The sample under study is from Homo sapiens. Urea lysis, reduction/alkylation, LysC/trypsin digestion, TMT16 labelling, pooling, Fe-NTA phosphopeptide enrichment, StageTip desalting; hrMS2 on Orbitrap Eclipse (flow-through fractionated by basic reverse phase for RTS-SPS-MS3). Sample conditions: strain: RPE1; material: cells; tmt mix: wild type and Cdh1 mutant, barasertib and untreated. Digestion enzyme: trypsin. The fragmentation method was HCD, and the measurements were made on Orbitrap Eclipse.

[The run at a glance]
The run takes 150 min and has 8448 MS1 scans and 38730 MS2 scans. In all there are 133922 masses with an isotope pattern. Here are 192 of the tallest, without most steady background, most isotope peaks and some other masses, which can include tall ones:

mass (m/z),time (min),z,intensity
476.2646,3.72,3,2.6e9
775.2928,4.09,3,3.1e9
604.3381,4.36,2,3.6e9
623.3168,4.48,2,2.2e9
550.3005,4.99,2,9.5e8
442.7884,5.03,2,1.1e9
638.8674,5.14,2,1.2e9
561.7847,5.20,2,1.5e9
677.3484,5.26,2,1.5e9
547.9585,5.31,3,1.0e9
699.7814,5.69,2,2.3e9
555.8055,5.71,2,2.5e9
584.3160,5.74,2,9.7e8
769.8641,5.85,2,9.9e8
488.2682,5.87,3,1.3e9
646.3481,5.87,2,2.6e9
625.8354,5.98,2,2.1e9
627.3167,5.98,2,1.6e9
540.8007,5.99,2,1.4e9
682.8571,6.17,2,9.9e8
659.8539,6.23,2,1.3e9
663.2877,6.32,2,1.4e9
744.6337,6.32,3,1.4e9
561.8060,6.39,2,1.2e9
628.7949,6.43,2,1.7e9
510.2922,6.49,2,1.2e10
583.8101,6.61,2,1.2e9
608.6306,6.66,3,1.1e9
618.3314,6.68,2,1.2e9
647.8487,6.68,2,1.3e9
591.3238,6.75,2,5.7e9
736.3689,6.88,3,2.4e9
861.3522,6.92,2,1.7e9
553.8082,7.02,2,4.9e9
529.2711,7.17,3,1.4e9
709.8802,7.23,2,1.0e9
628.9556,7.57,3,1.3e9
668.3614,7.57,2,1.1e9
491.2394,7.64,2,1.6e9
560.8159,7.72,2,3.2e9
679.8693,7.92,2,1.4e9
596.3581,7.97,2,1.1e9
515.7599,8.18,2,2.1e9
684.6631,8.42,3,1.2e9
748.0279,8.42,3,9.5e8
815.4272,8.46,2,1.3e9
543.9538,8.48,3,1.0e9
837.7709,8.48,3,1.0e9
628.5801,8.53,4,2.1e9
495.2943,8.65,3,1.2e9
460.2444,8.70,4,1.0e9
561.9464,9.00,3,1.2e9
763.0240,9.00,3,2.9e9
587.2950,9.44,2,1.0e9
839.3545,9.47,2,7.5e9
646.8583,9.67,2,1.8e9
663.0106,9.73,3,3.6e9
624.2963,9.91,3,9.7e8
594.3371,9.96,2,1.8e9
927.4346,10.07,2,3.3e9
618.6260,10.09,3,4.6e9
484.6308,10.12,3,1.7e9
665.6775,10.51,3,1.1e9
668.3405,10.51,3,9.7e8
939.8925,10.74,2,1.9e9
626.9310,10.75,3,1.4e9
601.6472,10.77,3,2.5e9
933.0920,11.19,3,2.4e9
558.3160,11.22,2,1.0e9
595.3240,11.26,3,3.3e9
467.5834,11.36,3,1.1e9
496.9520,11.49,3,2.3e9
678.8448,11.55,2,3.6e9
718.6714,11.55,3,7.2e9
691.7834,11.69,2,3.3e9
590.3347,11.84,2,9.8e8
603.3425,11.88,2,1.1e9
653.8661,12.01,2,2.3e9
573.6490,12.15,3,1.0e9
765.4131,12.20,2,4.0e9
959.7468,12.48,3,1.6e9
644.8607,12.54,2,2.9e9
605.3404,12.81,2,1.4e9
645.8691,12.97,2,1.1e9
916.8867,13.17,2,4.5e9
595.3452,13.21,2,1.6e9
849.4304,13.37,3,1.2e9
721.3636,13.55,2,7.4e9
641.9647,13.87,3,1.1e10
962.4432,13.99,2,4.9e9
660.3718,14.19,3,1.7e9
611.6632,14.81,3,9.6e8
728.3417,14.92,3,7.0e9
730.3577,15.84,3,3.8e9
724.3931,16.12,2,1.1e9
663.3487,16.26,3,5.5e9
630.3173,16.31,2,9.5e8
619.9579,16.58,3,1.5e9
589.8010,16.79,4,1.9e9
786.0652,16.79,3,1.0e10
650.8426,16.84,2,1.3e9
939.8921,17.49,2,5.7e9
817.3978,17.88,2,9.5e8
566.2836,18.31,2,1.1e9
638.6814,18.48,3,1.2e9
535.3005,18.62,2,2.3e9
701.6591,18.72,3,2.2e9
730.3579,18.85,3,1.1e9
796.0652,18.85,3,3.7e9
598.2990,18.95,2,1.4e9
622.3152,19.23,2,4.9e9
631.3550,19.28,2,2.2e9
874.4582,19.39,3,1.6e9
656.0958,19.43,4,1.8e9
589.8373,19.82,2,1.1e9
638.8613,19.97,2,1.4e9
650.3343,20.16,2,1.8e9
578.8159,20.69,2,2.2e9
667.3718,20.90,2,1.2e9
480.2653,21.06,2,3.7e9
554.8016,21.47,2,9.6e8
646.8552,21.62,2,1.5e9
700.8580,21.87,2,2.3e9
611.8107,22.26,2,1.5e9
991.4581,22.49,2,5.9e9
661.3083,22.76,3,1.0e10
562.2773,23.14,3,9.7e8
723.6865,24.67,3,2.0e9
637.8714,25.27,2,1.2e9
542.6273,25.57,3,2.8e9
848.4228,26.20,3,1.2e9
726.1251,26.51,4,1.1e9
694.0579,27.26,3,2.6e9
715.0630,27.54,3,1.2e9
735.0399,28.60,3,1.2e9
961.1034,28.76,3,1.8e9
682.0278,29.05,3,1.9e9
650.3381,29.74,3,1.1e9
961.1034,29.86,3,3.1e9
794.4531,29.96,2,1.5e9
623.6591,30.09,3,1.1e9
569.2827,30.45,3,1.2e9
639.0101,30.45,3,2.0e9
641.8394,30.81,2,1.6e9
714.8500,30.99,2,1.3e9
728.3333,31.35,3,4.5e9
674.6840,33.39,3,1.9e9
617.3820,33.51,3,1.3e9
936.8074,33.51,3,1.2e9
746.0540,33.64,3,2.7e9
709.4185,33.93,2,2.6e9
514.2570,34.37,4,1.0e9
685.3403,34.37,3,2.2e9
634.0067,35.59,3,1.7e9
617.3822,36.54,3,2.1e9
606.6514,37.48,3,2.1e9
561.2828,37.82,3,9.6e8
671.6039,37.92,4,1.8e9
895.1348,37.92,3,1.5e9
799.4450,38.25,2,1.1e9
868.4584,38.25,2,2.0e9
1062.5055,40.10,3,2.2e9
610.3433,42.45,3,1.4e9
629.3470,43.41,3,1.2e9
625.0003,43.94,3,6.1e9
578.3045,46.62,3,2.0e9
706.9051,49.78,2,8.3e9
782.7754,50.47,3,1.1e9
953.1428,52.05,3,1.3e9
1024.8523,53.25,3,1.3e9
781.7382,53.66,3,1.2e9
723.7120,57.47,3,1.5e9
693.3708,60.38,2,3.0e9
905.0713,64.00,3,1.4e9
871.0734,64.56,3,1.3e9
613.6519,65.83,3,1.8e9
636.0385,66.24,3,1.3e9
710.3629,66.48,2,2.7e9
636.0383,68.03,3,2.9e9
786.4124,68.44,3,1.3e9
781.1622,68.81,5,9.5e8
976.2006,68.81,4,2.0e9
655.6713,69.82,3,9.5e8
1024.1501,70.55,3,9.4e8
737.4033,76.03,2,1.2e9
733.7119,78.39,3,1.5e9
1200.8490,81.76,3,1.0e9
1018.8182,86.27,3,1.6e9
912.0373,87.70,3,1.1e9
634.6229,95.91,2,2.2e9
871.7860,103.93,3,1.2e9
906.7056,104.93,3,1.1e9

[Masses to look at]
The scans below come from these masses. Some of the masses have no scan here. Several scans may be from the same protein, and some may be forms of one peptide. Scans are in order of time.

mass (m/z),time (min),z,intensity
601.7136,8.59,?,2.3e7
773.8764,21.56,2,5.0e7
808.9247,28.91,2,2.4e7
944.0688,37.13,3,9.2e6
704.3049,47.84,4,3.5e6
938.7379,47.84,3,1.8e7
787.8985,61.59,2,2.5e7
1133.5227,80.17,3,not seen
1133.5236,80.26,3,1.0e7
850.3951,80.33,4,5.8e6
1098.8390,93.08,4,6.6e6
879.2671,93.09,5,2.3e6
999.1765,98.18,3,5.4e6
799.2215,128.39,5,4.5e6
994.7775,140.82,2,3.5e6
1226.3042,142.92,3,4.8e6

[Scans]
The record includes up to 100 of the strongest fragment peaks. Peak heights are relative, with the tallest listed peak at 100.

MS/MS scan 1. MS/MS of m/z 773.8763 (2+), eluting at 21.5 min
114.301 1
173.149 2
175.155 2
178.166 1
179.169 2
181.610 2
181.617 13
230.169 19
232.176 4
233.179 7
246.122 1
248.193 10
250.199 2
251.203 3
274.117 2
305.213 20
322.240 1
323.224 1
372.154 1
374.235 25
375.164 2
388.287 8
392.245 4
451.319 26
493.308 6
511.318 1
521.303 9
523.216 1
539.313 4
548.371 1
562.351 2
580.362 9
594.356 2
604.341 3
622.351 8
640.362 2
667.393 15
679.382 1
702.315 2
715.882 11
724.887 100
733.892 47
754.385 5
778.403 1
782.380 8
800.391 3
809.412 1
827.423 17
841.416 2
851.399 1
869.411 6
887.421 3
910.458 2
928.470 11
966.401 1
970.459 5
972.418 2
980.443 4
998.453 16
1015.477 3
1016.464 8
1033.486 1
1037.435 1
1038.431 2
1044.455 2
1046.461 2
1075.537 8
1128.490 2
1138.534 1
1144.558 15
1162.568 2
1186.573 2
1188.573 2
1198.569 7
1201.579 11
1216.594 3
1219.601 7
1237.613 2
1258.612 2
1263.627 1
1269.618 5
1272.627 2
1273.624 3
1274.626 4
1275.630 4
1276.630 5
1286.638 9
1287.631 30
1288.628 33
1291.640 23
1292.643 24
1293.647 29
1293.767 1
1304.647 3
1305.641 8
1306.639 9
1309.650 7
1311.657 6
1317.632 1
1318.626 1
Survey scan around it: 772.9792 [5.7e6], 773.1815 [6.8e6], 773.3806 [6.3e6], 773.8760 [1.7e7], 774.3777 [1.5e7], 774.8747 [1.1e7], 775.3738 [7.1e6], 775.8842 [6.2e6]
Peak assignments:
m/z 451.319: y_1
m/z 580.362: y_2
m/z 667.393: y_3
m/z 827.423: y_4
m/z 928.470: y_5
m/z 1075.537: y_6
m/z 562.351: y_2-H2O
m/z 809.412: y_4-H2O
m/z 910.458: y_5-H2O
m/z 521.303: b_2-H3PO4
m/z 622.351: b_3-H3PO4
m/z 702.315: b_3-H2O
m/z 782.380: b_4-H3PO4
m/z 869.411: b_5-H3PO4
m/z 998.453: b_6-H3PO4
m/z 724.887: precursor-H3PO4^2
m/z 305.213: whole tag
ID: [TMTpro]-S[Phospho]FTC[Carbamidomethyl]SEK[TMTpro], probable, 95%
Source protein: Rho guanine nucleotide exchange factor 17 (ARHGEF17, Q96PE2)

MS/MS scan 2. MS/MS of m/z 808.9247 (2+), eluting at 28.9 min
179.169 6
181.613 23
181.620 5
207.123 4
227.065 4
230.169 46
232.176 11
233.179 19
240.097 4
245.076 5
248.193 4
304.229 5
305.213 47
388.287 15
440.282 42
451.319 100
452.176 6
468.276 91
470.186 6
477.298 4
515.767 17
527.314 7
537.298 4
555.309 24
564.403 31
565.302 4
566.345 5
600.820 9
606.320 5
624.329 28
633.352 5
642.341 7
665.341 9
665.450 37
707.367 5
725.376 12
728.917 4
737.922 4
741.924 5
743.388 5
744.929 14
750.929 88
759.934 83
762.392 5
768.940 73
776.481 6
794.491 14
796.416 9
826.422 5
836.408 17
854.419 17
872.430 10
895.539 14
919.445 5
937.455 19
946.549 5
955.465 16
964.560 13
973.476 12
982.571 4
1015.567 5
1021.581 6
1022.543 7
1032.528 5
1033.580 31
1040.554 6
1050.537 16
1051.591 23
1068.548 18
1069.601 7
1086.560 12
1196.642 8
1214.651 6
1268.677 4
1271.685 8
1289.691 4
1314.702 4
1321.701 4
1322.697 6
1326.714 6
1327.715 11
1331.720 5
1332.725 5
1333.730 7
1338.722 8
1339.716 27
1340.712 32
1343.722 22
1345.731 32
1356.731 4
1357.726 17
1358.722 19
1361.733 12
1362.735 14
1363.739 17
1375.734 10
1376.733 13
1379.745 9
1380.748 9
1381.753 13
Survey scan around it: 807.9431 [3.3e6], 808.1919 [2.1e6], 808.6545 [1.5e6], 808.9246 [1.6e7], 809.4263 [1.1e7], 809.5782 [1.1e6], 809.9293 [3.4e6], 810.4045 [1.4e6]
Peak assignments:
m/z 451.319: y_1
m/z 564.403: y_2
m/z 665.450: y_3
m/z 794.491: y_4
m/z 895.539: y_5
m/z 468.276: b_1
m/z 555.309: b_2
m/z 776.481: y_4-H2O
m/z 964.560: y_6-H3PO4
m/z 1051.591: y_7-H3PO4
m/z 537.298: b_2-H2O
m/z 624.329: b_3-H3PO4
m/z 725.376: b_4-H3PO4
m/z 854.419: b_5-H3PO4
m/z 955.465: b_6-H3PO4
m/z 1068.548: b_7-H3PO4
m/z 440.282: a_1
m/z 527.314: a_2
m/z 759.934: precursor-H3PO4^2
m/z 305.213: whole tag
ID: [TMTpro]-YSS[Phospho]TETLK[TMTpro], favoured, 70% / [TMTpro]-YSST[Phospho]ETLK[TMTpro], outside chance, 25%
Positional isomers that this scan does not fully resolve.
Source protein: Rho guanine nucleotide exchange factor 17 (ARHGEF17, Q96PE2)

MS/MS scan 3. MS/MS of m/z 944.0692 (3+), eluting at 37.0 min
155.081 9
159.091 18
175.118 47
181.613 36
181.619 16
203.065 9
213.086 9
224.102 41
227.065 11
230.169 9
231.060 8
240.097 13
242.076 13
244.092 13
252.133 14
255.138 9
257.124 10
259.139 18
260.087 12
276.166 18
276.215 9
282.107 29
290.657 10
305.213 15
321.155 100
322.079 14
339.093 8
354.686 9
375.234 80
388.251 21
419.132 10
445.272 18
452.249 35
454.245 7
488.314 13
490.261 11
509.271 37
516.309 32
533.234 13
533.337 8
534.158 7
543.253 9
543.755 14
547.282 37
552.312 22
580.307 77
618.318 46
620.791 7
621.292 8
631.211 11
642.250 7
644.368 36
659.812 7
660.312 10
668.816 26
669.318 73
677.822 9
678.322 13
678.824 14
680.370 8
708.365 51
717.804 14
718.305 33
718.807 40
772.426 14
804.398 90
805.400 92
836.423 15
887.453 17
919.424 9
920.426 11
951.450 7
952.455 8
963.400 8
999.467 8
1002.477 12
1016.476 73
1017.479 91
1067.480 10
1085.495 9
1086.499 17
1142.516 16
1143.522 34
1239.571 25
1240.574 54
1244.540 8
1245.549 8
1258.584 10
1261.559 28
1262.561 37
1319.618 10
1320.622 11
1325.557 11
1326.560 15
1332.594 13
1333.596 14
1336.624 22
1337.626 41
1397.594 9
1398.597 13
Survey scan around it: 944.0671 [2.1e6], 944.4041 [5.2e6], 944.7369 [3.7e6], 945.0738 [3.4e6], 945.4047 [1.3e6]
Peak assignments:
m/z 175.118: y_1
m/z 276.166: y_2
m/z 375.234: y_3
m/z 490.261: y_4
m/z 547.282: y_5
m/z 618.318: y_6
m/z 804.398: y_7
m/z 919.424: y_8
m/z 1016.476: y_9
m/z 717.804: y_13^2
m/z 452.249: b_1
m/z 509.271: b_2
m/z 580.307: b_3
m/z 708.365: b_4
m/z 836.423: b_5
m/z 951.450: b_6
m/z 1325.557: b_10
m/z 259.139: y_2-NH3
m/z 1085.495: y_10-H3PO4
m/z 543.253: y_10-H3PO4^2
m/z 1142.516: y_11-H3PO4
m/z 1239.571: y_12-H3PO4
m/z 1336.624: y_13-H3PO4
m/z 668.816: y_13-H3PO4^2
m/z 445.272: b_2-CH4SO
m/z 516.309: b_3-CH4SO
m/z 644.368: b_4-CH4SO
m/z 772.426: b_5-CH4SO
m/z 887.453: b_6-CH4SO
m/z 1002.477: b_7-CH4SO
m/z 1261.559: b_10-CH4SO
m/z 1332.594: b_11-CH4SO
m/z 552.312: a_3
m/z 680.370: a_4
m/z 242.076: DGS-H2O internal
m/z 244.092: AGD internal
m/z 252.133: PPG internal
m/z 257.124: GAQ internal
m/z 260.087: DGS internal
m/z 322.079: PGS[Phospho] internal
m/z 419.132: PPGS[Phospho] internal
m/z 534.158: PGS[Phospho]PD internal
m/z 631.211: PPGS[Phospho]PD internal
m/z 642.250: PDWAGD internal
m/z 159.091: imm W
m/z 305.213: whole tag
m/z 805.400: y_7 iso1
m/z 952.455: b_6 iso1
m/z 1017.479: y_9 iso1
m/z 1262.561: b_10-CH4SO iso1
m/z 1326.560: b_10 iso1
m/z 1333.596: b_11-CH4SO iso1
ID: [TMTpro]-M[Oxidation]GAQQDDGSDAPPGS[Phospho]PDWAGDVTR, secure, 99%
Source protein: Rho guanine nucleotide exchange factor 17 (ARHGEF17, Q96PE2)

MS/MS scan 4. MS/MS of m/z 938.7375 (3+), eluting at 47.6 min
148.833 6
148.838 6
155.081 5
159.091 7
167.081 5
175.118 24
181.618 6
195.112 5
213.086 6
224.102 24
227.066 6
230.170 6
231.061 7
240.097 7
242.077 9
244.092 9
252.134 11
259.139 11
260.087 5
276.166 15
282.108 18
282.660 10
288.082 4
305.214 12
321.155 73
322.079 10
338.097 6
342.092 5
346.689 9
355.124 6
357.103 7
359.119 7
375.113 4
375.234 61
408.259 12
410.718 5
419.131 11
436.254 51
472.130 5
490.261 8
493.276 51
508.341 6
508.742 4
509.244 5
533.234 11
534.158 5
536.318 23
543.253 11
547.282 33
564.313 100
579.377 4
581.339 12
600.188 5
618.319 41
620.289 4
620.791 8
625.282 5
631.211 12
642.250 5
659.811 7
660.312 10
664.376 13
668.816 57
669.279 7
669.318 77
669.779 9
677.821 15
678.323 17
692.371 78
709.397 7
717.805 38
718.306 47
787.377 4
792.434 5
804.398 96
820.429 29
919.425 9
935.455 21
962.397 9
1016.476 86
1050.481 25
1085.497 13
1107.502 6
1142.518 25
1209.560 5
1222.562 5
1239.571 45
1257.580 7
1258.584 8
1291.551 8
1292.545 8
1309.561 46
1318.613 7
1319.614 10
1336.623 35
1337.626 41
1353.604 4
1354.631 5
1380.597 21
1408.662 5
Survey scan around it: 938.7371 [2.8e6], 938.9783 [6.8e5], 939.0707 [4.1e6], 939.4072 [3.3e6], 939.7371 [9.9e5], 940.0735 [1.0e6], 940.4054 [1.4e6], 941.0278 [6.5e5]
Compared with scan 3, the neutral mass is about 16.00 Da lighter. Shared peaks include that scan's y_3, y_4, y_5, y_6, y_7, y_8, y_9 and y_13^2. Moved by the same mass: scan 3's b_1 to 436.254, b_2 to 493.276, b_3 to 564.313, b_4 to 692.371, b_5 to 820.429.
Peak assignments:
m/z 175.118: y_1
m/z 276.166: y_2
m/z 375.234: y_3
m/z 490.261: y_4
m/z 547.282: y_5
m/z 618.319: y_6
m/z 804.398: y_7
m/z 919.425: y_8
m/z 1016.476: y_9
m/z 508.742: y_9^2
m/z 669.279: y_12^2
m/z 717.805: y_13^2
m/z 436.254: b_1
m/z 493.276: b_2
m/z 564.313: b_3
m/z 692.371: b_4
m/z 820.429: b_5
m/z 935.455: b_6
m/z 1050.481: b_7
m/z 1107.502: b_8
m/z 1309.561: b_10
m/z 1380.597: b_11
m/z 259.139: y_2-NH3
m/z 787.377: y_7-NH3
m/z 1085.497: y_10-H3PO4
m/z 543.253: y_10-H3PO4^2
m/z 1142.518: y_11-H3PO4
m/z 1239.571: y_12-H3PO4
m/z 620.289: y_12-H3PO4^2
m/z 1336.623: y_13-H3PO4
m/z 668.816: y_13-H3PO4^2
m/z 1291.551: b_10-H2O
m/z 1292.545: b_10-NH3
m/z 408.259: a_1
m/z 536.318: a_3
m/z 664.376: a_4
m/z 792.434: a_5
m/z 155.081: PG internal
m/z 195.112: PP internal
m/z 213.086: PD internal
m/z 231.061: DD internal
m/z 242.077: DGS-H2O internal
m/z 244.092: QD internal
m/z 252.134: PPG internal
m/z 260.087: DGS internal
m/z 288.082: DDG internal
m/z 322.079: PGS[Phospho] internal
m/z 359.119: QDD internal
m/z 375.113: DDGS internal
m/z 419.131: PPGS[Phospho] internal
m/z 534.158: PGS[Phospho]PD internal
m/z 631.211: PPGS[Phospho]PD internal
m/z 642.250: PDWAGD internal
m/z 159.091: imm W
m/z 305.214: whole tag
m/z 509.244: y_9^2 iso1
m/z 669.318: y_13-H3PO4^2 iso1
m/z 669.779: y_12^2 iso1
m/z 718.306: y_13^2 iso1
m/z 1337.626: y_13-H3PO4 iso1
ID: [TMTpro]-MGAQQDDGSDAPPGS[Phospho]PDWAGDVTR, secure, 99%
Source protein: Rho guanine nucleotide exchange factor 17 (ARHGEF17, Q96PE2)

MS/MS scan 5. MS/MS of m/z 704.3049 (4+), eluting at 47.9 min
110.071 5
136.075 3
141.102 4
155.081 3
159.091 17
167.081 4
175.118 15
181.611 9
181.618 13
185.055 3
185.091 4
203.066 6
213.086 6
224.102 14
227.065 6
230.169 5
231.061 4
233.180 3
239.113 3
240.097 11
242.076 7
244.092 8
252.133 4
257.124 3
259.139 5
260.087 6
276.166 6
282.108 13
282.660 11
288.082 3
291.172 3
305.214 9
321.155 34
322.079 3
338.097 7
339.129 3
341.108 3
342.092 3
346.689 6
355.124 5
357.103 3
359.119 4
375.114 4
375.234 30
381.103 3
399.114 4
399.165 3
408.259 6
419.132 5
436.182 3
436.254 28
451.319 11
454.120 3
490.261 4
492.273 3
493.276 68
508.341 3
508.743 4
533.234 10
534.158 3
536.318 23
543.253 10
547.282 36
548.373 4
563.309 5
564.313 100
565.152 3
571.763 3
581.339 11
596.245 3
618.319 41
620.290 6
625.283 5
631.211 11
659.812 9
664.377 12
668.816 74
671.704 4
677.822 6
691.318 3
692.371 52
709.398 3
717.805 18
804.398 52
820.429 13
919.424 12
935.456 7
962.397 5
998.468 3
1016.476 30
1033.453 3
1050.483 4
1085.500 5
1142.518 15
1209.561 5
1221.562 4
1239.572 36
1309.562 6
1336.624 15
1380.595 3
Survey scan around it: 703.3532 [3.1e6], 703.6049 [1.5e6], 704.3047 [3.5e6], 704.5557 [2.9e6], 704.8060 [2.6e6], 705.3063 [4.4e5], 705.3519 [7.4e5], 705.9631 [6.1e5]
Same neutral mass as scan 4, in a different charge state and at about the same time. Shared peaks include that scan's y_4, y_5, y_6, y_7, y_8, y_9, y_9^2 and y_13^2.
Peak assignments:
m/z 175.118: y_1
m/z 276.166: y_2
m/z 375.234: y_3
m/z 490.261: y_4
m/z 547.282: y_5
m/z 618.319: y_6
m/z 804.398: y_7
m/z 919.424: y_8
m/z 1016.476: y_9
m/z 508.743: y_9^2
m/z 717.805: y_13^2
m/z 436.254: b_1
m/z 493.276: b_2
m/z 564.313: b_3
m/z 692.371: b_4
m/z 820.429: b_5
m/z 935.456: b_6
m/z 1050.483: b_7
m/z 1309.562: b_10
m/z 1380.595: b_11
m/z 259.139: y_2-NH3
m/z 998.468: y_9-H2O
m/z 1085.500: y_10-H3PO4
m/z 543.253: y_10-H3PO4^2
m/z 1142.518: y_11-H3PO4
m/z 571.763: y_11-H3PO4^2
m/z 1239.572: y_12-H3PO4
m/z 620.290: y_12-H3PO4^2
m/z 1336.624: y_13-H3PO4
m/z 668.816: y_13-H3PO4^2
m/z 1033.453: b_7-NH3
m/z 408.259: a_1
m/z 536.318: a_3
m/z 664.377: a_4
m/z 155.081: PG internal
m/z 185.055: SD-H2O internal
m/z 185.091: PD-CO internal
m/z 203.066: SD internal
m/z 213.086: PD internal
m/z 231.061: DD internal
m/z 242.076: DGS-H2O internal
m/z 244.092: QD internal
m/z 252.133: PPG internal
m/z 257.124: QQ internal
m/z 260.087: DGS internal
m/z 288.082: DDG internal
m/z 322.079: PGS[Phospho] internal
m/z 359.119: QDD internal
m/z 375.114: DDGS internal
m/z 399.165: PDW internal
m/z 419.132: PPGS[Phospho] internal
m/z 534.158: PGS[Phospho]PD internal
m/z 631.211: PPGS[Phospho]PD internal
m/z 159.091: imm W
m/z 305.214: whole tag
ID: [TMTpro]-MGAQQDDGSDAPPGS[Phospho]PDWAGDVTR, secure, 99%
Source protein: Rho guanine nucleotide exchange factor 17 (ARHGEF17, Q96PE2)

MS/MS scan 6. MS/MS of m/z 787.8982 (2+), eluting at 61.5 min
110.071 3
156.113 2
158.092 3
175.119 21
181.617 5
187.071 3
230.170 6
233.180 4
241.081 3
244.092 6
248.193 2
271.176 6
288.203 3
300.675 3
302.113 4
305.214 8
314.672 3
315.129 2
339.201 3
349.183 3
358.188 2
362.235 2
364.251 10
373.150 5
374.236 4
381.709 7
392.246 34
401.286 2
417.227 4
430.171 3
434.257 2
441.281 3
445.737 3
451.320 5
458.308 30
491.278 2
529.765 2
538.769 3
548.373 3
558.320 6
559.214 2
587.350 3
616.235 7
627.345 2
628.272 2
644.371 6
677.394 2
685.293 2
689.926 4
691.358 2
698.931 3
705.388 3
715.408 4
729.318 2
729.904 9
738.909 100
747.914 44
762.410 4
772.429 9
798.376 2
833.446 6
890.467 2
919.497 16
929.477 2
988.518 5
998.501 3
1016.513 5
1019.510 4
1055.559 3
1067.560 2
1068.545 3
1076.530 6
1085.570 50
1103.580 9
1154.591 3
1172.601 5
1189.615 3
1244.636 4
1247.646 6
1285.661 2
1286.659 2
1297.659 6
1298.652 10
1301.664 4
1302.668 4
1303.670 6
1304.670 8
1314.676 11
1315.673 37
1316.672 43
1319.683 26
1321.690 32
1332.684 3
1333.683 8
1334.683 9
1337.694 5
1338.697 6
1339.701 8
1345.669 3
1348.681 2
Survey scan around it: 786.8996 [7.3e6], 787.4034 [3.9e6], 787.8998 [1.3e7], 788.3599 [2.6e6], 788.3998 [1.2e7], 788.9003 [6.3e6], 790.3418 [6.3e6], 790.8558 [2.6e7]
Peak assignments:
m/z 175.119: y_1
m/z 288.203: y_2
m/z 401.286: y_3
m/z 458.308: y_4
m/z 587.350: y_5
m/z 644.371: y_6
m/z 715.408: y_7
m/z 772.429: y_8
m/z 919.497: y_9
m/z 392.246: b_1
m/z 158.092: y_1-NH3
m/z 271.176: y_2-NH3
m/z 441.281: y_4-NH3
m/z 627.345: y_6-NH3
m/z 988.518: y_10-H3PO4
m/z 1085.570: y_11-H3PO4
m/z 558.320: b_3-H3PO4
m/z 705.388: b_4-H3PO4
m/z 762.410: b_5-H3PO4
m/z 833.446: b_6-H3PO4
m/z 890.467: b_7-H3PO4
m/z 1019.510: b_8-H3PO4
m/z 1076.530: b_9-H3PO4
m/z 1189.615: b_10-H3PO4
m/z 364.251: a_1
m/z 738.909: precursor-H3PO4^2
m/z 187.071: GE internal
m/z 244.092: GEG internal
m/z 315.129: GAGE internal
m/z 305.214: whole tag
ID: [TMTpro]-SPS[Phospho]FGAGEGLLR, secure, 98%
Source protein: Rho guanine nucleotide exchange factor 17 (ARHGEF17, Q96PE2)

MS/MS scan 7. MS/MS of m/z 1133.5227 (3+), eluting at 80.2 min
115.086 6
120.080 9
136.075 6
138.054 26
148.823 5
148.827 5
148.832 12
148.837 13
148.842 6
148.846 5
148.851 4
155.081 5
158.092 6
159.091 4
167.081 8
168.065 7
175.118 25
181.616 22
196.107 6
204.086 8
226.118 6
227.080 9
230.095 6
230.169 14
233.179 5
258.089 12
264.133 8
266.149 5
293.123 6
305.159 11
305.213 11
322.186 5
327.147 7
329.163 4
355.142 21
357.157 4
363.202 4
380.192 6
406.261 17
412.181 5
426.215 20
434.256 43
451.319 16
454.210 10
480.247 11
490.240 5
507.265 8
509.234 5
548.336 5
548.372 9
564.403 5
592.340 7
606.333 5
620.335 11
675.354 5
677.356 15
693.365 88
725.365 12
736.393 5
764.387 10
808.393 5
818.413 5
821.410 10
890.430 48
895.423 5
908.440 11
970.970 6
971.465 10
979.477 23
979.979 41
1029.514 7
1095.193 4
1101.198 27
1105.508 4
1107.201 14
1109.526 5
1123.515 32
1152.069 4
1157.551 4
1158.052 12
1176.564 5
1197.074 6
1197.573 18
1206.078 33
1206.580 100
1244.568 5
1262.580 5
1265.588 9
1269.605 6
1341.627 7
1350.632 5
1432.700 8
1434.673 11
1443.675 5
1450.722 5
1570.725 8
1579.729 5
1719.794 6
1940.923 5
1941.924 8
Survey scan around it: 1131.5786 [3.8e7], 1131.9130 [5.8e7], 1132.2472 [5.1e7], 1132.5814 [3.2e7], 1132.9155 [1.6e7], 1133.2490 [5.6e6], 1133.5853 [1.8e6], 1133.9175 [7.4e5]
Peak assignments:
m/z 175.118: y_1
m/z 322.186: y_2
m/z 507.265: y_5
m/z 606.333: y_6
m/z 693.365: y_7
m/z 808.393: y_8
m/z 895.423: y_9
m/z 1123.515: y_11
m/z 725.365: y_14^2
m/z 979.477: y_19^2
m/z 1157.551: y_22^2
m/z 1206.078: y_23^2
m/z 434.256: b_1
m/z 620.335: b_2
m/z 677.356: b_3
m/z 764.387: b_4
m/z 821.410: b_5
m/z 158.092: y_1-NH3
m/z 305.159: y_2-NH3
m/z 490.240: y_5-NH3
m/z 675.354: y_7-H2O
m/z 1105.508: y_11-H2O
m/z 1262.580: y_12-NH3
m/z 1432.700: y_14-NH3
m/z 1940.923: y_19-NH3
m/z 970.970: y_19-NH3^2
m/z 1197.074: y_23-H2O^2
m/z 1197.573: y_23-NH3^2
m/z 890.430: b_6-H3PO4
m/z 1244.568: b_9-H3PO4
m/z 406.261: a_1
m/z 592.340: a_2
m/z 736.393: a_4
m/z 155.081: PG internal
m/z 226.118: PQ internal
m/z 230.095: PC[Carbamidomethyl]-CO internal
m/z 258.089: PC[Carbamidomethyl] internal
m/z 355.142: PPC[Carbamidomethyl] internal
m/z 357.157: PC[Carbamidomethyl]V internal
m/z 380.192: PGPQ internal
m/z 412.181: GPQE internal
m/z 454.210: PPC[Carbamidomethyl]V internal
m/z 509.234: PGPQE internal
m/z 120.080: imm F
m/z 159.091: imm W
m/z 305.213: whole tag
m/z 971.465: y_19-NH3^2 iso1
m/z 979.979: y_19^2 iso1
m/z 1941.924: y_19-NH3 iso1
ID: [TMTpro]-EWGSGS[Phospho]PPC[Carbamidomethyl]VPGPQEGLRPMSDSVGGAFR, secure, 99%
Source protein: Rho guanine nucleotide exchange factor 17 (ARHGEF17, Q96PE2)

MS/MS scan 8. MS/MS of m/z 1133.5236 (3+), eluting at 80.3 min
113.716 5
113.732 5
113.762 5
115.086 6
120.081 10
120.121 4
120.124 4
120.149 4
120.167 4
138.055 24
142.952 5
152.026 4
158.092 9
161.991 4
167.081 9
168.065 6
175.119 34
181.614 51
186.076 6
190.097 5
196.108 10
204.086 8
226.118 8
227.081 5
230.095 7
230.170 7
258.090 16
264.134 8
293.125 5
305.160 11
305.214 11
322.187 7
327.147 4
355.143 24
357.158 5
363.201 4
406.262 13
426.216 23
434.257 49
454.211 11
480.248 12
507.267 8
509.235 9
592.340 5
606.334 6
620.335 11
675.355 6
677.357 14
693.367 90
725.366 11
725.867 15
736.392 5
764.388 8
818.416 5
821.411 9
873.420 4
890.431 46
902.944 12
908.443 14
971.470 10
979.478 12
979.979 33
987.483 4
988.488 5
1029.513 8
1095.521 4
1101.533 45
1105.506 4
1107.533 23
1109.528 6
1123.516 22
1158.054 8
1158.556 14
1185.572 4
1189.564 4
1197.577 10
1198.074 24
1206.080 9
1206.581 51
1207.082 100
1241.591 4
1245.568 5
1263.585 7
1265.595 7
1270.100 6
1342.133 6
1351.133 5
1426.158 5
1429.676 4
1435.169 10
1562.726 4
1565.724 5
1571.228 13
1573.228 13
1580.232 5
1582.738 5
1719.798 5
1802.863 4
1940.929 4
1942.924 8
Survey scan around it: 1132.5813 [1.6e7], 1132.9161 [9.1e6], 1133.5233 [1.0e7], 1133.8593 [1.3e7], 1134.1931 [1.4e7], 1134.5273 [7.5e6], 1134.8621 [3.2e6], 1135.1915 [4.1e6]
Same precursor as scan 7 and at about the same time. Shared peaks include scan 7's y_2, y_5, y_6, y_7, y_11, y_14^2, y_19^2 and y_23^2.
Peak assignments:
m/z 175.119: y_1
m/z 322.187: y_2
m/z 507.267: y_5
m/z 606.334: y_6
m/z 693.367: y_7
m/z 1123.516: y_11
m/z 725.366: y_14^2
m/z 979.478: y_19^2
m/z 1206.080: y_23^2
m/z 434.257: b_1
m/z 620.335: b_2
m/z 677.357: b_3
m/z 764.388: b_4
m/z 821.411: b_5
m/z 158.092: y_1-NH3
m/z 305.160: y_2-NH3
m/z 675.355: y_7-H2O
m/z 1105.506: y_11-H2O
m/z 1940.929: y_19-NH3
m/z 1197.577: y_23-NH3^2
m/z 890.431: b_6-H3PO4
m/z 987.483: b_7-H3PO4
m/z 406.262: a_1
m/z 592.340: a_2
m/z 736.392: a_4
m/z 355.143: PPC[Carbamidomethyl] internal
m/z 357.158: PC[Carbamidomethyl]V internal
m/z 454.211: PPC[Carbamidomethyl]V internal
m/z 509.235: PGPQE internal
m/z 120.081: imm F
m/z 305.214: whole tag
m/z 725.867: y_14^2 iso1
m/z 1198.074: y_23-NH3^2 iso1
ID: [TMTpro]-EWGSGS[Phospho]PPC[Carbamidomethyl]VPGPQEGLRPMSDSVGGAFR, secure, 99%
Source protein: Rho guanine nucleotide exchange factor 17 (ARHGEF17, Q96PE2)

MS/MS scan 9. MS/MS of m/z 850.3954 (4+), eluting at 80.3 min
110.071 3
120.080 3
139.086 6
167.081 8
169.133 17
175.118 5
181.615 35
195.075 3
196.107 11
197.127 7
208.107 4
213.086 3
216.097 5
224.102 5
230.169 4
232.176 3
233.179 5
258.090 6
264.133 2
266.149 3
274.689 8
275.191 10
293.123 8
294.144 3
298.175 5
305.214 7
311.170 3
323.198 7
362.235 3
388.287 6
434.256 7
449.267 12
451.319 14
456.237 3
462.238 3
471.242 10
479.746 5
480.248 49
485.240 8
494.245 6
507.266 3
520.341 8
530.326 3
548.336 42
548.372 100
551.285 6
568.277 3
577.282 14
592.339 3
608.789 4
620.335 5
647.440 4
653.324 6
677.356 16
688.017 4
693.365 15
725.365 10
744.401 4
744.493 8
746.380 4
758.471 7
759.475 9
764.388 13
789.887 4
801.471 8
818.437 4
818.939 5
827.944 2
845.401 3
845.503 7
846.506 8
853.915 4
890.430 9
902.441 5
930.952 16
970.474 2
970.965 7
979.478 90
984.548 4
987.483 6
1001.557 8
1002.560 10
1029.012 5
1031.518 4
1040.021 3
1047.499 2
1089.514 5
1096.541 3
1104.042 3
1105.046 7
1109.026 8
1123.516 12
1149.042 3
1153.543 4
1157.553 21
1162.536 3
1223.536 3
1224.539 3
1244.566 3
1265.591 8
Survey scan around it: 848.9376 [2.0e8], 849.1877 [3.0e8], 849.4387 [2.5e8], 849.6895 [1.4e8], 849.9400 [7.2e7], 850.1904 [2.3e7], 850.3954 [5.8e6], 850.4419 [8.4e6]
Same neutral mass as scan 8, in a different charge state and at about the same time. Shared peaks include that scan's b_3, b_4, y_1, y_5, y_7, y_11, y_14^2 and y_19^2.
Peak assignments:
m/z 175.118: y_1
m/z 507.266: y_5
m/z 693.365: y_7
m/z 1123.516: y_11
m/z 725.365: y_14^2
m/z 789.887: y_15^2
m/z 853.915: y_16^2
m/z 902.441: y_17^2
m/z 930.952: y_18^2
m/z 979.478: y_19^2
m/z 653.324: y_19^3
m/z 1029.012: y_20^2
m/z 1109.026: y_21^2
m/z 1157.553: y_22^2
m/z 434.256: b_1
m/z 620.335: b_2
m/z 677.356: b_3
m/z 764.388: b_4
m/z 845.401: y_16-NH3^2
m/z 970.474: y_19-H2O^2
m/z 970.965: y_19-NH3^2
m/z 1149.042: y_22-NH3^2
m/z 746.380: b_4-H2O
m/z 890.430: b_6-H3PO4
m/z 987.483: b_7-H3PO4
m/z 1244.566: b_9-H3PO4
m/z 592.339: a_2
m/z 120.080: imm F
m/z 305.214: whole tag
ID: [TMTpro]-EWGSGS[Phospho]PPC[Carbamidomethyl]VPGPQEGLRPMSDSVGGAFR, secure, 98%
Source protein: Rho guanine nucleotide exchange factor 17 (ARHGEF17, Q96PE2)

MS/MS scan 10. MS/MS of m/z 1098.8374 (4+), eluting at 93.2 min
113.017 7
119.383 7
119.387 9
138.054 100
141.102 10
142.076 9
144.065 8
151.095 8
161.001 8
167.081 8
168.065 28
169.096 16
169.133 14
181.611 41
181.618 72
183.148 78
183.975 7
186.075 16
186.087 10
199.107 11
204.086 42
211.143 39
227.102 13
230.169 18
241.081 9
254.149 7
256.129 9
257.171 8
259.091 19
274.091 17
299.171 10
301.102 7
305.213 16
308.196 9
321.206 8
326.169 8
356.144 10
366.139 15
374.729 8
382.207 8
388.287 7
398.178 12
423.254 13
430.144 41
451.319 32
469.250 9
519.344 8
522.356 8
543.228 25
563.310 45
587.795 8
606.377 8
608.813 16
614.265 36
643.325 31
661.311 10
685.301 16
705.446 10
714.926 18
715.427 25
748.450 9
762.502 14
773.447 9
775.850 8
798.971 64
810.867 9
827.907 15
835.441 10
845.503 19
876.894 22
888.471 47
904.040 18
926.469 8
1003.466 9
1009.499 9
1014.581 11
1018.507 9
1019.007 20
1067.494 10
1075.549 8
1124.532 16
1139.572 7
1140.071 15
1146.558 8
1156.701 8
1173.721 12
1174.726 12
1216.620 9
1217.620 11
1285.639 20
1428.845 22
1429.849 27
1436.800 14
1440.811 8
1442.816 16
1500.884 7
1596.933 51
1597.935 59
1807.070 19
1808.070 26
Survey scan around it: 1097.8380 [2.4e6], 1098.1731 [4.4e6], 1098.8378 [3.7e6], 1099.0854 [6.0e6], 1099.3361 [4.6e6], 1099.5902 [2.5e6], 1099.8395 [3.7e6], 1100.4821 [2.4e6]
Peak assignments:
m/z 451.319: y_1
m/z 762.502: y_4
m/z 1173.721: y_8
m/z 1428.845: y_11
m/z 714.926: y_11^2
m/z 1596.933: y_13
m/z 798.971: y_13^2
m/z 1807.070: y_15
m/z 904.040: y_15^2
m/z 563.310: b_3
m/z 773.447: b_5
m/z 888.471: b_6
m/z 1216.620: b_9
m/z 608.813: b_9^2
m/z 876.894: b_15^2
m/z 1003.466: b_18^2
m/z 1067.494: b_19^2
m/z 1156.701: y_8-NH3
m/z 1285.639: b_10-H3PO4
m/z 810.867: b_13-H2O^2
m/z 827.907: b_15-H3PO4^2
m/z 1018.507: b_19-H3PO4^2
m/z 1139.572: b_21-H3PO4^2
m/z 186.087: AGG internal
m/z 254.149: GPV internal
m/z 256.129: PSA internal
m/z 299.171: GQL internal
m/z 308.196: PIP internal
m/z 326.169: PLD internal
m/z 382.207: PVGQ internal
m/z 305.213: whole tag
m/z 715.427: y_11^2 iso1
m/z 1019.007: b_19-H3PO4^2 iso1
m/z 1140.071: b_21-H3PO4^2 iso1
m/z 1174.726: y_8 iso1
m/z 1217.620: b_9 iso1
m/z 1429.849: y_11 iso1
m/z 1597.935: y_13 iso1
m/z 1808.070: y_15 iso1
ID: [TMTpro]-GSNPLDGRDS[Phospho]PSAGGPVGQLEPIPIPAPASPGTRPTLK[TMTpro], probable, 90%
Source protein: Rho guanine nucleotide exchange factor 17 (ARHGEF17, Q96PE2)

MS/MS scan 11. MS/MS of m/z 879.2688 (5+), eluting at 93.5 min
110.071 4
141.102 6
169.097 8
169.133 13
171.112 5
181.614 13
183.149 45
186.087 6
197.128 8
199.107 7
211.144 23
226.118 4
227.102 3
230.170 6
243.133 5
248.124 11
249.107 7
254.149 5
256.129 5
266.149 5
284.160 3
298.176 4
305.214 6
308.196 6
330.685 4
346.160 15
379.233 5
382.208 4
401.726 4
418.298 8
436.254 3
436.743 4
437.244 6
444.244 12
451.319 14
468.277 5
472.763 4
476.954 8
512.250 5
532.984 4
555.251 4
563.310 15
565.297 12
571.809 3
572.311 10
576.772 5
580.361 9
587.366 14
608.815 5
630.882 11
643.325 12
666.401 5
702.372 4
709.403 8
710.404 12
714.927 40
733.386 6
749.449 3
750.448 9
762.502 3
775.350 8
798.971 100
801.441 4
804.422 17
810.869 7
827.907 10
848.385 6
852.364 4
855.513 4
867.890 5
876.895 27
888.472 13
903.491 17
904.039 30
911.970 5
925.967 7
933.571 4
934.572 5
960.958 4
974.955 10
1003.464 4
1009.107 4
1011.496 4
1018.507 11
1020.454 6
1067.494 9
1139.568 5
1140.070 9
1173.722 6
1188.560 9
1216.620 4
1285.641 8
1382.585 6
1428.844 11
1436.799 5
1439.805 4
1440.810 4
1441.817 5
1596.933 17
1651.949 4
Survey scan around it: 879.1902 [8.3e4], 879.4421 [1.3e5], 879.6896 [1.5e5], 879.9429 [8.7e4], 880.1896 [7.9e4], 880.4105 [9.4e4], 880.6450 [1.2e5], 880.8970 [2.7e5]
Same neutral mass as scan 10, at another charge and at about the same time. The peaks in common include that scan's y_1, y_4, y_8, y_11, y_11^2, y_13, y_13^2 and y_15^2.
Peak assignments:
m/z 451.319: y_1
m/z 762.502: y_4
m/z 1173.722: y_8
m/z 587.366: y_8^2
m/z 630.882: y_9^2
m/z 666.401: y_10^2
m/z 1428.844: y_11
m/z 714.927: y_11^2
m/z 476.954: y_11^3
m/z 750.448: y_12^2
m/z 1596.933: y_13
m/z 798.971: y_13^2
m/z 532.984: y_13^3
m/z 855.513: y_14^2
m/z 904.039: y_15^2
m/z 1009.107: y_17^2
m/z 563.310: b_3
m/z 888.472: b_6
m/z 1216.620: b_9
m/z 608.815: b_9^2
m/z 848.385: b_14^2
m/z 876.895: b_15^2
m/z 974.955: b_17^2
m/z 1003.464: b_18^2
m/z 1067.494: b_19^2
m/z 1188.560: b_21^2
m/z 1285.641: b_10-H3PO4
m/z 775.350: b_12-H2O^2
m/z 810.869: b_13-H2O^2
m/z 827.907: b_15-H3PO4^2
m/z 867.890: b_15-H2O^2
m/z 925.967: b_17-H3PO4^2
m/z 1018.507: b_19-H3PO4^2
m/z 1139.568: b_21-H3PO4^2
m/z 141.102: PA-CO internal
m/z 169.097: PA internal
m/z 169.133: PV-CO internal
m/z 171.112: PT-CO internal
m/z 183.149: PL-CO internal
m/z 186.087: GQ internal
m/z 197.128: PV internal
m/z 199.107: PT internal
m/z 211.144: PL internal
m/z 227.102: EP internal
m/z 243.133: LE internal
m/z 254.149: GPV internal
m/z 256.129: PSA internal
m/z 266.149: PAP internal
m/z 308.196: PIP internal
m/z 379.233: PIPA internal
m/z 382.208: PVGQ internal
m/z 305.214: whole tag
m/z 1140.070: b_21-H3PO4^2 iso1
ID: [TMTpro]-GSNPLDGRDS[Phospho]PSAGGPVGQLEPIPIPAPASPGTRPTLK[TMTpro], secure, 98%
Source protein: Rho guanine nucleotide exchange factor 17 (ARHGEF17, Q96PE2)

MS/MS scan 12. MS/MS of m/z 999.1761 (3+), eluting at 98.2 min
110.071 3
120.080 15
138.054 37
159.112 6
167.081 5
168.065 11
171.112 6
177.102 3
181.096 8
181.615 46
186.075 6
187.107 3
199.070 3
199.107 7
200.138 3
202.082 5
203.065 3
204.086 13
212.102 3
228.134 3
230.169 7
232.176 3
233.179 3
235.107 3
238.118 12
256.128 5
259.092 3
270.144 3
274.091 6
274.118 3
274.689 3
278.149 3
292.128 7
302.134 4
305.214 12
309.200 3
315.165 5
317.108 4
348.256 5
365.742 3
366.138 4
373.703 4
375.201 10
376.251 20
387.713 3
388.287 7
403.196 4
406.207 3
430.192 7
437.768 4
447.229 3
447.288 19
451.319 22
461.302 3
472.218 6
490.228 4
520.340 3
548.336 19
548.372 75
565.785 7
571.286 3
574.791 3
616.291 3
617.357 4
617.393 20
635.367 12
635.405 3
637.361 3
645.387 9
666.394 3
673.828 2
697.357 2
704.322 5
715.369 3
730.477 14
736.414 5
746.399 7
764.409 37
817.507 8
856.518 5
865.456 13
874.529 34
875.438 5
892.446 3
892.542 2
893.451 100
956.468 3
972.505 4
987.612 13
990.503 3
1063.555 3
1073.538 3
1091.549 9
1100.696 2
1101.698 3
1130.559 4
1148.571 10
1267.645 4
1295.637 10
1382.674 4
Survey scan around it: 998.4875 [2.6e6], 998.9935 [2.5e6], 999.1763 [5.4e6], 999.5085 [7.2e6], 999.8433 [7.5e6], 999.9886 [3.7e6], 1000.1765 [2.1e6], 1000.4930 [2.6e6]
Peak assignments:
m/z 451.319: y_1
m/z 548.372: y_2
m/z 274.689: y_2^2
m/z 715.369: y_3
m/z 972.505: y_6
m/z 376.251: b_1
m/z 447.288: b_2
m/z 548.336: b_3
m/z 635.367: b_4
m/z 764.409: b_5
m/z 893.451: b_6
m/z 990.503: b_7
m/z 1091.549: b_8
m/z 1148.571: b_9
m/z 1295.637: b_10
m/z 1382.674: b_11
m/z 617.393: y_3-H3PO4
m/z 697.357: y_3-H2O
m/z 309.200: y_3-H3PO4^2
m/z 730.477: y_4-H3PO4
m/z 365.742: y_4-H3PO4^2
m/z 817.507: y_5-H3PO4
m/z 874.529: y_6-H3PO4
m/z 437.768: y_6-H3PO4^2
m/z 987.612: y_7-H3PO4
m/z 1100.696: y_8-H3PO4
m/z 617.357: b_4-H2O
m/z 746.399: b_5-H2O
m/z 875.438: b_6-H2O
m/z 1073.538: b_8-H2O
m/z 1130.559: b_9-H2O
m/z 348.256: a_1
m/z 520.340: a_3
m/z 736.414: a_5
m/z 865.456: a_6
m/z 1063.555: a_8
m/z 1267.645: a_10
m/z 159.112: SV-CO internal
m/z 171.112: LG internal
m/z 181.096: PT-H2O internal
m/z 187.107: SV internal
m/z 199.107: PT internal
m/z 200.138: NL-CO internal
m/z 202.082: SN internal
m/z 203.065: DS internal
m/z 228.134: NL internal
m/z 235.107: FS internal
m/z 238.118: PTG-H2O internal
m/z 256.128: PTG internal
m/z 259.092: EE internal
m/z 274.118: GFS-H2O internal
m/z 292.128: GFS internal
m/z 302.134: SVD internal
m/z 315.165: SNL internal
m/z 317.108: DSN internal
m/z 403.196: PTGF internal
m/z 430.192: DSNL internal
m/z 490.228: PTGFS internal
m/z 120.080: imm F
m/z 305.214: whole tag
m/z 1101.698: y_8-H3PO4 iso1
ID: [TMTpro]-AATSEEPTGFSVDSNLLGSLS[Phospho]PK[TMTpro], secure, 99%
Source protein: Rho guanine nucleotide exchange factor 17 (ARHGEF17, Q96PE2)

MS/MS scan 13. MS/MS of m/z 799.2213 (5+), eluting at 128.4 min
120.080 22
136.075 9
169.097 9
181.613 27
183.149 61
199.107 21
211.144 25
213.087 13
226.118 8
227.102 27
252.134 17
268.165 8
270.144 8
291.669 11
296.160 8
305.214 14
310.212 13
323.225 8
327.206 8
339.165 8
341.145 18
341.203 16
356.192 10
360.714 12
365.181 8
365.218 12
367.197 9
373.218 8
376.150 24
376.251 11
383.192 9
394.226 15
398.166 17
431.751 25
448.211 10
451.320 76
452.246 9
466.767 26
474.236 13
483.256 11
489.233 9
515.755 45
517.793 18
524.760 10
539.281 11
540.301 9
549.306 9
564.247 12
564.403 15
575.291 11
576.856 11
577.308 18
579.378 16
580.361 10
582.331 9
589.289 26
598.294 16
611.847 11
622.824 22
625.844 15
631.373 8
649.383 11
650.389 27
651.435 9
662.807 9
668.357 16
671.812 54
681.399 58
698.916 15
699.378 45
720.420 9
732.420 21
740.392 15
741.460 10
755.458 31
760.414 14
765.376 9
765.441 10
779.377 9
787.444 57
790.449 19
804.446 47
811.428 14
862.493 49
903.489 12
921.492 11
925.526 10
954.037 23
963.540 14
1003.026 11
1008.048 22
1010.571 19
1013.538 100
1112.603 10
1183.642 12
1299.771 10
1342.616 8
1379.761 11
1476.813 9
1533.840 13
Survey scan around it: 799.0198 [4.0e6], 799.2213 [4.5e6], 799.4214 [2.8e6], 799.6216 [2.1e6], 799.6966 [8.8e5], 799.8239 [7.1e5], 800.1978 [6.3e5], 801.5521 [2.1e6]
Peak assignments:
m/z 373.218: y_3
m/z 577.308: y_5
m/z 787.444: y_7
m/z 394.226: y_7^2
m/z 1013.538: y_9
m/z 1112.603: y_10
m/z 1183.642: y_11
m/z 1379.761: y_13
m/z 1476.813: y_14
m/z 1533.840: y_15
m/z 1008.048: y_20^2
m/z 779.377: b_4
m/z 474.236: b_6^2
m/z 524.760: b_7^2
m/z 598.294: b_8^2
m/z 1342.616: b_9
m/z 671.812: b_9^2
m/z 356.192: y_3-NH3
m/z 252.134: y_4-NH3^2
m/z 582.331: b_3-H3PO4
m/z 291.669: b_3-H3PO4^2
m/z 681.399: b_4-H3PO4
m/z 341.203: b_4-H3PO4^2
m/z 515.755: b_7-H2O^2
m/z 549.306: b_8-H3PO4^2
m/z 589.289: b_8-H2O^2
m/z 622.824: b_9-H3PO4^2
m/z 662.807: b_9-H2O^2
m/z 268.165: VPA internal
m/z 270.144: PAT internal
m/z 296.160: PPT internal
m/z 310.212: PIV internal
m/z 365.218: PPVA internal
m/z 383.192: PPTS internal
m/z 539.281: PPTSVG internal
m/z 564.247: PATFM[Oxidation] internal
m/z 120.080: imm F
m/z 305.214: whole tag
ID: [TMTpro]-HAS[Phospho]VPATFM[Oxidation]PIVVPEPPTSVGPPVAVPEPIGFPTR as its M+1 isotope, probable, 90%
Source protein: Rho guanine nucleotide exchange factor 17 (ARHGEF17, Q96PE2)

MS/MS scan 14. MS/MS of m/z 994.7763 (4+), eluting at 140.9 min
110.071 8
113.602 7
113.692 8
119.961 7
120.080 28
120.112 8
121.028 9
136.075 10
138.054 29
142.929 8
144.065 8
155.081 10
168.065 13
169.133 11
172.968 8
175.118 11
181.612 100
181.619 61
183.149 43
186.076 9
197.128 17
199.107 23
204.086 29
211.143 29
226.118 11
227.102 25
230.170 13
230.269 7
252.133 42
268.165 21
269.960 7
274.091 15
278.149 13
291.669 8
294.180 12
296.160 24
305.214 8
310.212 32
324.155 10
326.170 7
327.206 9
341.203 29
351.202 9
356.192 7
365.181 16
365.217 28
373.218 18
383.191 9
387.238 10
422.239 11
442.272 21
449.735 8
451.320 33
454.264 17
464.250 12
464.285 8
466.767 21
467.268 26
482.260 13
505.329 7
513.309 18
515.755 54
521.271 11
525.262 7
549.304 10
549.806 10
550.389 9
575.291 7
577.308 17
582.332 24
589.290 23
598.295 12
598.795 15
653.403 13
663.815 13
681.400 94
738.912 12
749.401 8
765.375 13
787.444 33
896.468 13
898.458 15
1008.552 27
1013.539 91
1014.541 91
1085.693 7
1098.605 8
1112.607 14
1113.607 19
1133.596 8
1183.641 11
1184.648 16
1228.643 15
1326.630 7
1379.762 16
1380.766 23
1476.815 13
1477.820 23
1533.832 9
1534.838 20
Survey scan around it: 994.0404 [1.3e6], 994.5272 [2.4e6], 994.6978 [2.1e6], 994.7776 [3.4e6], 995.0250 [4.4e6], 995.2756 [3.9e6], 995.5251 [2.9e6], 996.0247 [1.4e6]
Peak assignments:
m/z 175.118: y_1
m/z 373.218: y_3
m/z 577.308: y_5
m/z 787.444: y_7
m/z 1013.539: y_9
m/z 1112.607: y_10
m/z 1183.641: y_11
m/z 1379.762: y_13
m/z 1476.815: y_14
m/z 738.912: y_14^2
m/z 1533.832: y_15
m/z 442.272: b_1
m/z 513.309: b_2
m/z 598.295: b_8^2
m/z 1326.630: b_9
m/z 663.815: b_9^2
m/z 356.192: y_3-NH3
m/z 252.133: y_4-NH3^2
m/z 582.332: b_3-H3PO4
m/z 291.669: b_3-H3PO4^2
m/z 681.400: b_4-H3PO4
m/z 341.203: b_4-H3PO4^2
m/z 515.755: b_7-H2O^2
m/z 549.304: b_8-H3PO4^2
m/z 589.290: b_8-H2O^2
m/z 1228.643: b_9-H3PO4
m/z 268.165: VPA internal
m/z 278.149: PPT-H2O internal
m/z 294.180: PPV internal
m/z 296.160: PPT internal
m/z 310.212: PIV internal
m/z 324.155: PEP internal
m/z 326.170: VPE internal
m/z 351.202: VGPP internal
m/z 365.217: PPVA internal
m/z 383.191: PPTS internal
m/z 464.285: PPVAV internal
m/z 482.260: PPTSV internal
m/z 110.071: imm H
m/z 120.080: imm F
m/z 305.214: whole tag
m/z 549.806: b_8-H3PO4^2 iso1
m/z 598.795: b_8^2 iso1
m/z 1014.541: y_9 iso1
m/z 1113.607: y_10 iso1
m/z 1184.648: y_11 iso1
m/z 1380.766: y_13 iso1
m/z 1477.820: y_14 iso1
m/z 1534.838: y_15 iso1
ID: [TMTpro]-HAS[Phospho]VPATFMPIVVPEPPTSVGPPVAVPEPIGFPTR as its M+1 isotope, probable, 90%
Source protein: Rho guanine nucleotide exchange factor 17 (ARHGEF17, Q96PE2)

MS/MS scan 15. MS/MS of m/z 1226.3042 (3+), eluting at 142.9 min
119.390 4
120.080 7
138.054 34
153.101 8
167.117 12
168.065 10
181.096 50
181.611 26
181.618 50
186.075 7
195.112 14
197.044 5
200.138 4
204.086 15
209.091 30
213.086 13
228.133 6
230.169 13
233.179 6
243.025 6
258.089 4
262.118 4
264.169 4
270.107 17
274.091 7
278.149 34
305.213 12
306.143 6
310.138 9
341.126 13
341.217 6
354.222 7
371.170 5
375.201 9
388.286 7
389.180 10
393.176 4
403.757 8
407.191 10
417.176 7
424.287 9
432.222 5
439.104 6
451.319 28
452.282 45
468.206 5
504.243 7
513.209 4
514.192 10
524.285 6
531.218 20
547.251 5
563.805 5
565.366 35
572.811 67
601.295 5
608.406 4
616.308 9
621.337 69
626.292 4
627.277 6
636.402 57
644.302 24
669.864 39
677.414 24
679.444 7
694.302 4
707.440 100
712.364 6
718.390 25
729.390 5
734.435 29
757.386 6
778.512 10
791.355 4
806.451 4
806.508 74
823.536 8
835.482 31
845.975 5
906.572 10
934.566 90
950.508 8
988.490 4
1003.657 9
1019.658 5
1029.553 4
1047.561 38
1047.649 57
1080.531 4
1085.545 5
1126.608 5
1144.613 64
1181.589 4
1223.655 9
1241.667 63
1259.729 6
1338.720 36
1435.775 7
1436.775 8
Peak assignments:
m/z 451.319: y_1
m/z 677.414: y_3
m/z 734.435: y_4
m/z 835.482: y_5
m/z 950.508: y_6
m/z 1047.561: y_7
m/z 524.285: y_7^2
m/z 1144.613: y_8
m/z 572.811: y_8^2
m/z 1241.667: y_9
m/z 621.337: y_9^2
m/z 1338.720: y_10
m/z 669.864: y_10^2
m/z 1435.775: y_11
m/z 718.390: y_11^2
m/z 452.282: b_1
m/z 565.366: b_2
m/z 636.402: b_3
m/z 707.440: b_4
m/z 806.508: b_5
m/z 934.566: b_6
m/z 1047.649: b_7
m/z 1259.729: b_9
m/z 1029.553: y_7-H2O
m/z 1126.608: y_8-H2O
m/z 563.805: y_8-H2O^2
m/z 1223.655: y_9-H2O
m/z 424.287: a_1
m/z 608.406: a_3
m/z 679.444: a_4
m/z 778.512: a_5
m/z 906.572: a_6
m/z 1019.658: a_7
m/z 167.117: PP-CO internal
m/z 195.112: PP internal
m/z 200.138: VQ-CO internal
m/z 213.086: PD internal
m/z 228.133: VQ internal
m/z 258.089: C[Carbamidomethyl]P internal
m/z 262.118: FN internal
m/z 270.107: PDG internal
m/z 310.138: PPD internal
m/z 341.217: VQL internal
m/z 375.201: FNL internal
m/z 407.191: PPPD internal
m/z 417.176: PDGF internal
m/z 432.222: GFNL internal
m/z 439.104: C[Carbamidomethyl]PT[Phospho] internal
m/z 468.206: PPDTG internal
m/z 504.243: PPPPD internal
m/z 531.218: PDGFN internal
m/z 601.295: PPPPPD internal
m/z 644.302: PDGFNL internal
m/z 120.080: imm F
m/z 305.213: whole tag
m/z 1436.775: y_11 iso1
ID: [TMTpro]-FLAAVQLPDGFNLLC[Carbamidomethyl]PT[Phospho]PPPPPDTGPEK[TMTpro], secure, 99%
Source protein: Rho guanine nucleotide exchange factor 17 (ARHGEF17, Q96PE2)

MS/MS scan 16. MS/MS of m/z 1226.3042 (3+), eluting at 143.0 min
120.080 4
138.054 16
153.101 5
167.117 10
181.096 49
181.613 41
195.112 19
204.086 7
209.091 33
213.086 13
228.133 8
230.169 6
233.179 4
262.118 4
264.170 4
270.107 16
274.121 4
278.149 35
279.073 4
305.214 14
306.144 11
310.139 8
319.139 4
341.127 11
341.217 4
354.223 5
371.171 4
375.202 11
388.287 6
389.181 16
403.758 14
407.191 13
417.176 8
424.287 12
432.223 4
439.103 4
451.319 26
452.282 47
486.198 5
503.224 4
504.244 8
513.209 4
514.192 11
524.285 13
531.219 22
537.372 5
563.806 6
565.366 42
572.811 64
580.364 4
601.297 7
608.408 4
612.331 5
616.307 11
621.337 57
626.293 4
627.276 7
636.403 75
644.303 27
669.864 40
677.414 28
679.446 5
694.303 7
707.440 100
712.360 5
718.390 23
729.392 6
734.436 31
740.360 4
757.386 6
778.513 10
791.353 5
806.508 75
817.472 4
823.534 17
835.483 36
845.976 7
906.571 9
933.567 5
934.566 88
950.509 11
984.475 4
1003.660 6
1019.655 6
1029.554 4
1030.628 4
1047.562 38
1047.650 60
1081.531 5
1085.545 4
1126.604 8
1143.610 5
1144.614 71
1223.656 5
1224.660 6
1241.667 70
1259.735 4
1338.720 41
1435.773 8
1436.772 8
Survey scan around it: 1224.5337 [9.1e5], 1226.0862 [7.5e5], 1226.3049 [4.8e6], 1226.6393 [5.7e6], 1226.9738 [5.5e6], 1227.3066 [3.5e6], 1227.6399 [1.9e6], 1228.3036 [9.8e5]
Same precursor as scan 15 and at about the same time. The peaks in common include scan 15's y_8, y_8^2, y_9, y_9^2, y_10, y_10^2, y_11 and y_11^2.
Peak assignments:
m/z 451.319: y_1
m/z 580.364: y_2
m/z 677.414: y_3
m/z 734.436: y_4
m/z 835.483: y_5
m/z 950.509: y_6
m/z 1047.562: y_7
m/z 524.285: y_7^2
m/z 1144.614: y_8
m/z 572.811: y_8^2
m/z 1241.667: y_9
m/z 621.337: y_9^2
m/z 1338.720: y_10
m/z 669.864: y_10^2
m/z 1435.773: y_11
m/z 718.390: y_11^2
m/z 452.282: b_1
m/z 565.366: b_2
m/z 636.403: b_3
m/z 707.440: b_4
m/z 806.508: b_5
m/z 934.566: b_6
m/z 1047.650: b_7
m/z 1259.735: b_9
m/z 817.472: y_5-H2O
m/z 1029.554: y_7-H2O
m/z 1126.604: y_8-H2O
m/z 563.806: y_8-H2O^2
m/z 1223.656: y_9-H2O
m/z 612.331: y_9-H2O^2
m/z 1030.628: b_7-NH3
m/z 424.287: a_1
m/z 537.372: a_2
m/z 608.408: a_3
m/z 679.446: a_4
m/z 778.513: a_5
m/z 906.571: a_6
m/z 1019.655: a_7
m/z 167.117: PP-CO internal
m/z 195.112: PP internal
m/z 213.086: PD internal
m/z 228.133: VQ internal
m/z 262.118: FN internal
m/z 270.107: PDG internal
m/z 274.121: LC[Carbamidomethyl] internal
m/z 279.073: PT[Phospho] internal
m/z 310.139: PPD internal
m/z 319.139: GFN internal
m/z 341.217: VQL internal
m/z 375.202: FNL internal
m/z 407.191: PPPD internal
m/z 417.176: PDGF internal
m/z 432.223: GFNL internal
m/z 439.103: C[Carbamidomethyl]PT[Phospho] internal
m/z 504.244: PPPPD internal
m/z 531.219: PDGFN internal
m/z 601.297: PPPPPD internal
m/z 644.303: PDGFNL internal
m/z 120.080: imm F
m/z 305.214: whole tag
m/z 1224.660: y_9-H2O iso1
m/z 1436.772: y_11 iso1
ID: [TMTpro]-FLAAVQLPDGFNLLC[Carbamidomethyl]PT[Phospho]PPPPPDTGPEK[TMTpro], secure, 99%
Source protein: Rho guanine nucleotide exchange factor 17 (ARHGEF17, Q96PE2)

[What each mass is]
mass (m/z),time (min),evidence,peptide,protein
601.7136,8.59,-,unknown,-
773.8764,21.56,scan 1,[TMTpro]-S[Phospho]FTC[Carbamidomethyl]SEK[TMTpro],ARHGEF17
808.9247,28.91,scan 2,[TMTpro]-YSS[Phospho]TETLK[TMTpro] (site uncertain),ARHGEF17
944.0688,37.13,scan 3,[TMTpro]-M[Oxidation]GAQQDDGSDAPPGS[Phospho]PDWAGDVTR,ARHGEF17
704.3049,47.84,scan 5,[TMTpro]-MGAQQDDGSDAPPGS[Phospho]PDWAGDVTR,ARHGEF17
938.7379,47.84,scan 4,[TMTpro]-MGAQQDDGSDAPPGS[Phospho]PDWAGDVTR,ARHGEF17
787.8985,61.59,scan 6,[TMTpro]-SPS[Phospho]FGAGEGLLR,ARHGEF17
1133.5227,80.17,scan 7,[TMTpro]-EWGSGS[Phospho]PPC[Carbamidomethyl]VPGPQEGLRPMSDSVGGAFR,ARHGEF17
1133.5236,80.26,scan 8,[TMTpro]-EWGSGS[Phospho]PPC[Carbamidomethyl]VPGPQEGLRPMSDSVGGAFR,ARHGEF17
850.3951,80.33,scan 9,[TMTpro]-EWGSGS[Phospho]PPC[Carbamidomethyl]VPGPQEGLRPMSDSVGGAFR,ARHGEF17
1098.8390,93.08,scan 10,[TMTpro]-GSNPLDGRDS[Phospho]PSAGGPVGQLEPIPIPAPASPGTRPTLK[TMTpro],ARHGEF17
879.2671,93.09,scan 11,[TMTpro]-GSNPLDGRDS[Phospho]PSAGGPVGQLEPIPIPAPASPGTRPTLK[TMTpro],ARHGEF17
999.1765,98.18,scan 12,[TMTpro]-AATSEEPTGFSVDSNLLGSLS[Phospho]PK[TMTpro],ARHGEF17
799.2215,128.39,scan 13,[TMTpro]-HAS[Phospho]VPATFM[Oxidation]PIVVPEPPTSVGPPVAVPEPIGFPTR as its M+1 isotope,ARHGEF17
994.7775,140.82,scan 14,[TMTpro]-HAS[Phospho]VPATFMPIVVPEPPTSVGPPVAVPEPIGFPTR as its M+1 isotope,ARHGEF17
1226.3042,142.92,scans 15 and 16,[TMTpro]-FLAAVQLPDGFNLLC[Carbamidomethyl]PT[Phospho]PPPPPDTGPEK[TMTpro],ARHGEF17

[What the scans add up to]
- Scans 1, 2, 3, 4, 5, 6, 7, 8, 9, 10, 11, 12, 13, 14, 15 and 16: 9 peptides of Rho guanine nucleotide exchange factor 17 (ARHGEF17, Q96PE2). These scans cover residues 343-371, 393-400, 418-429, 498-535, 546-552, 605-628, 744-766, 959-993 and 1975-2002 of its 2063 residues.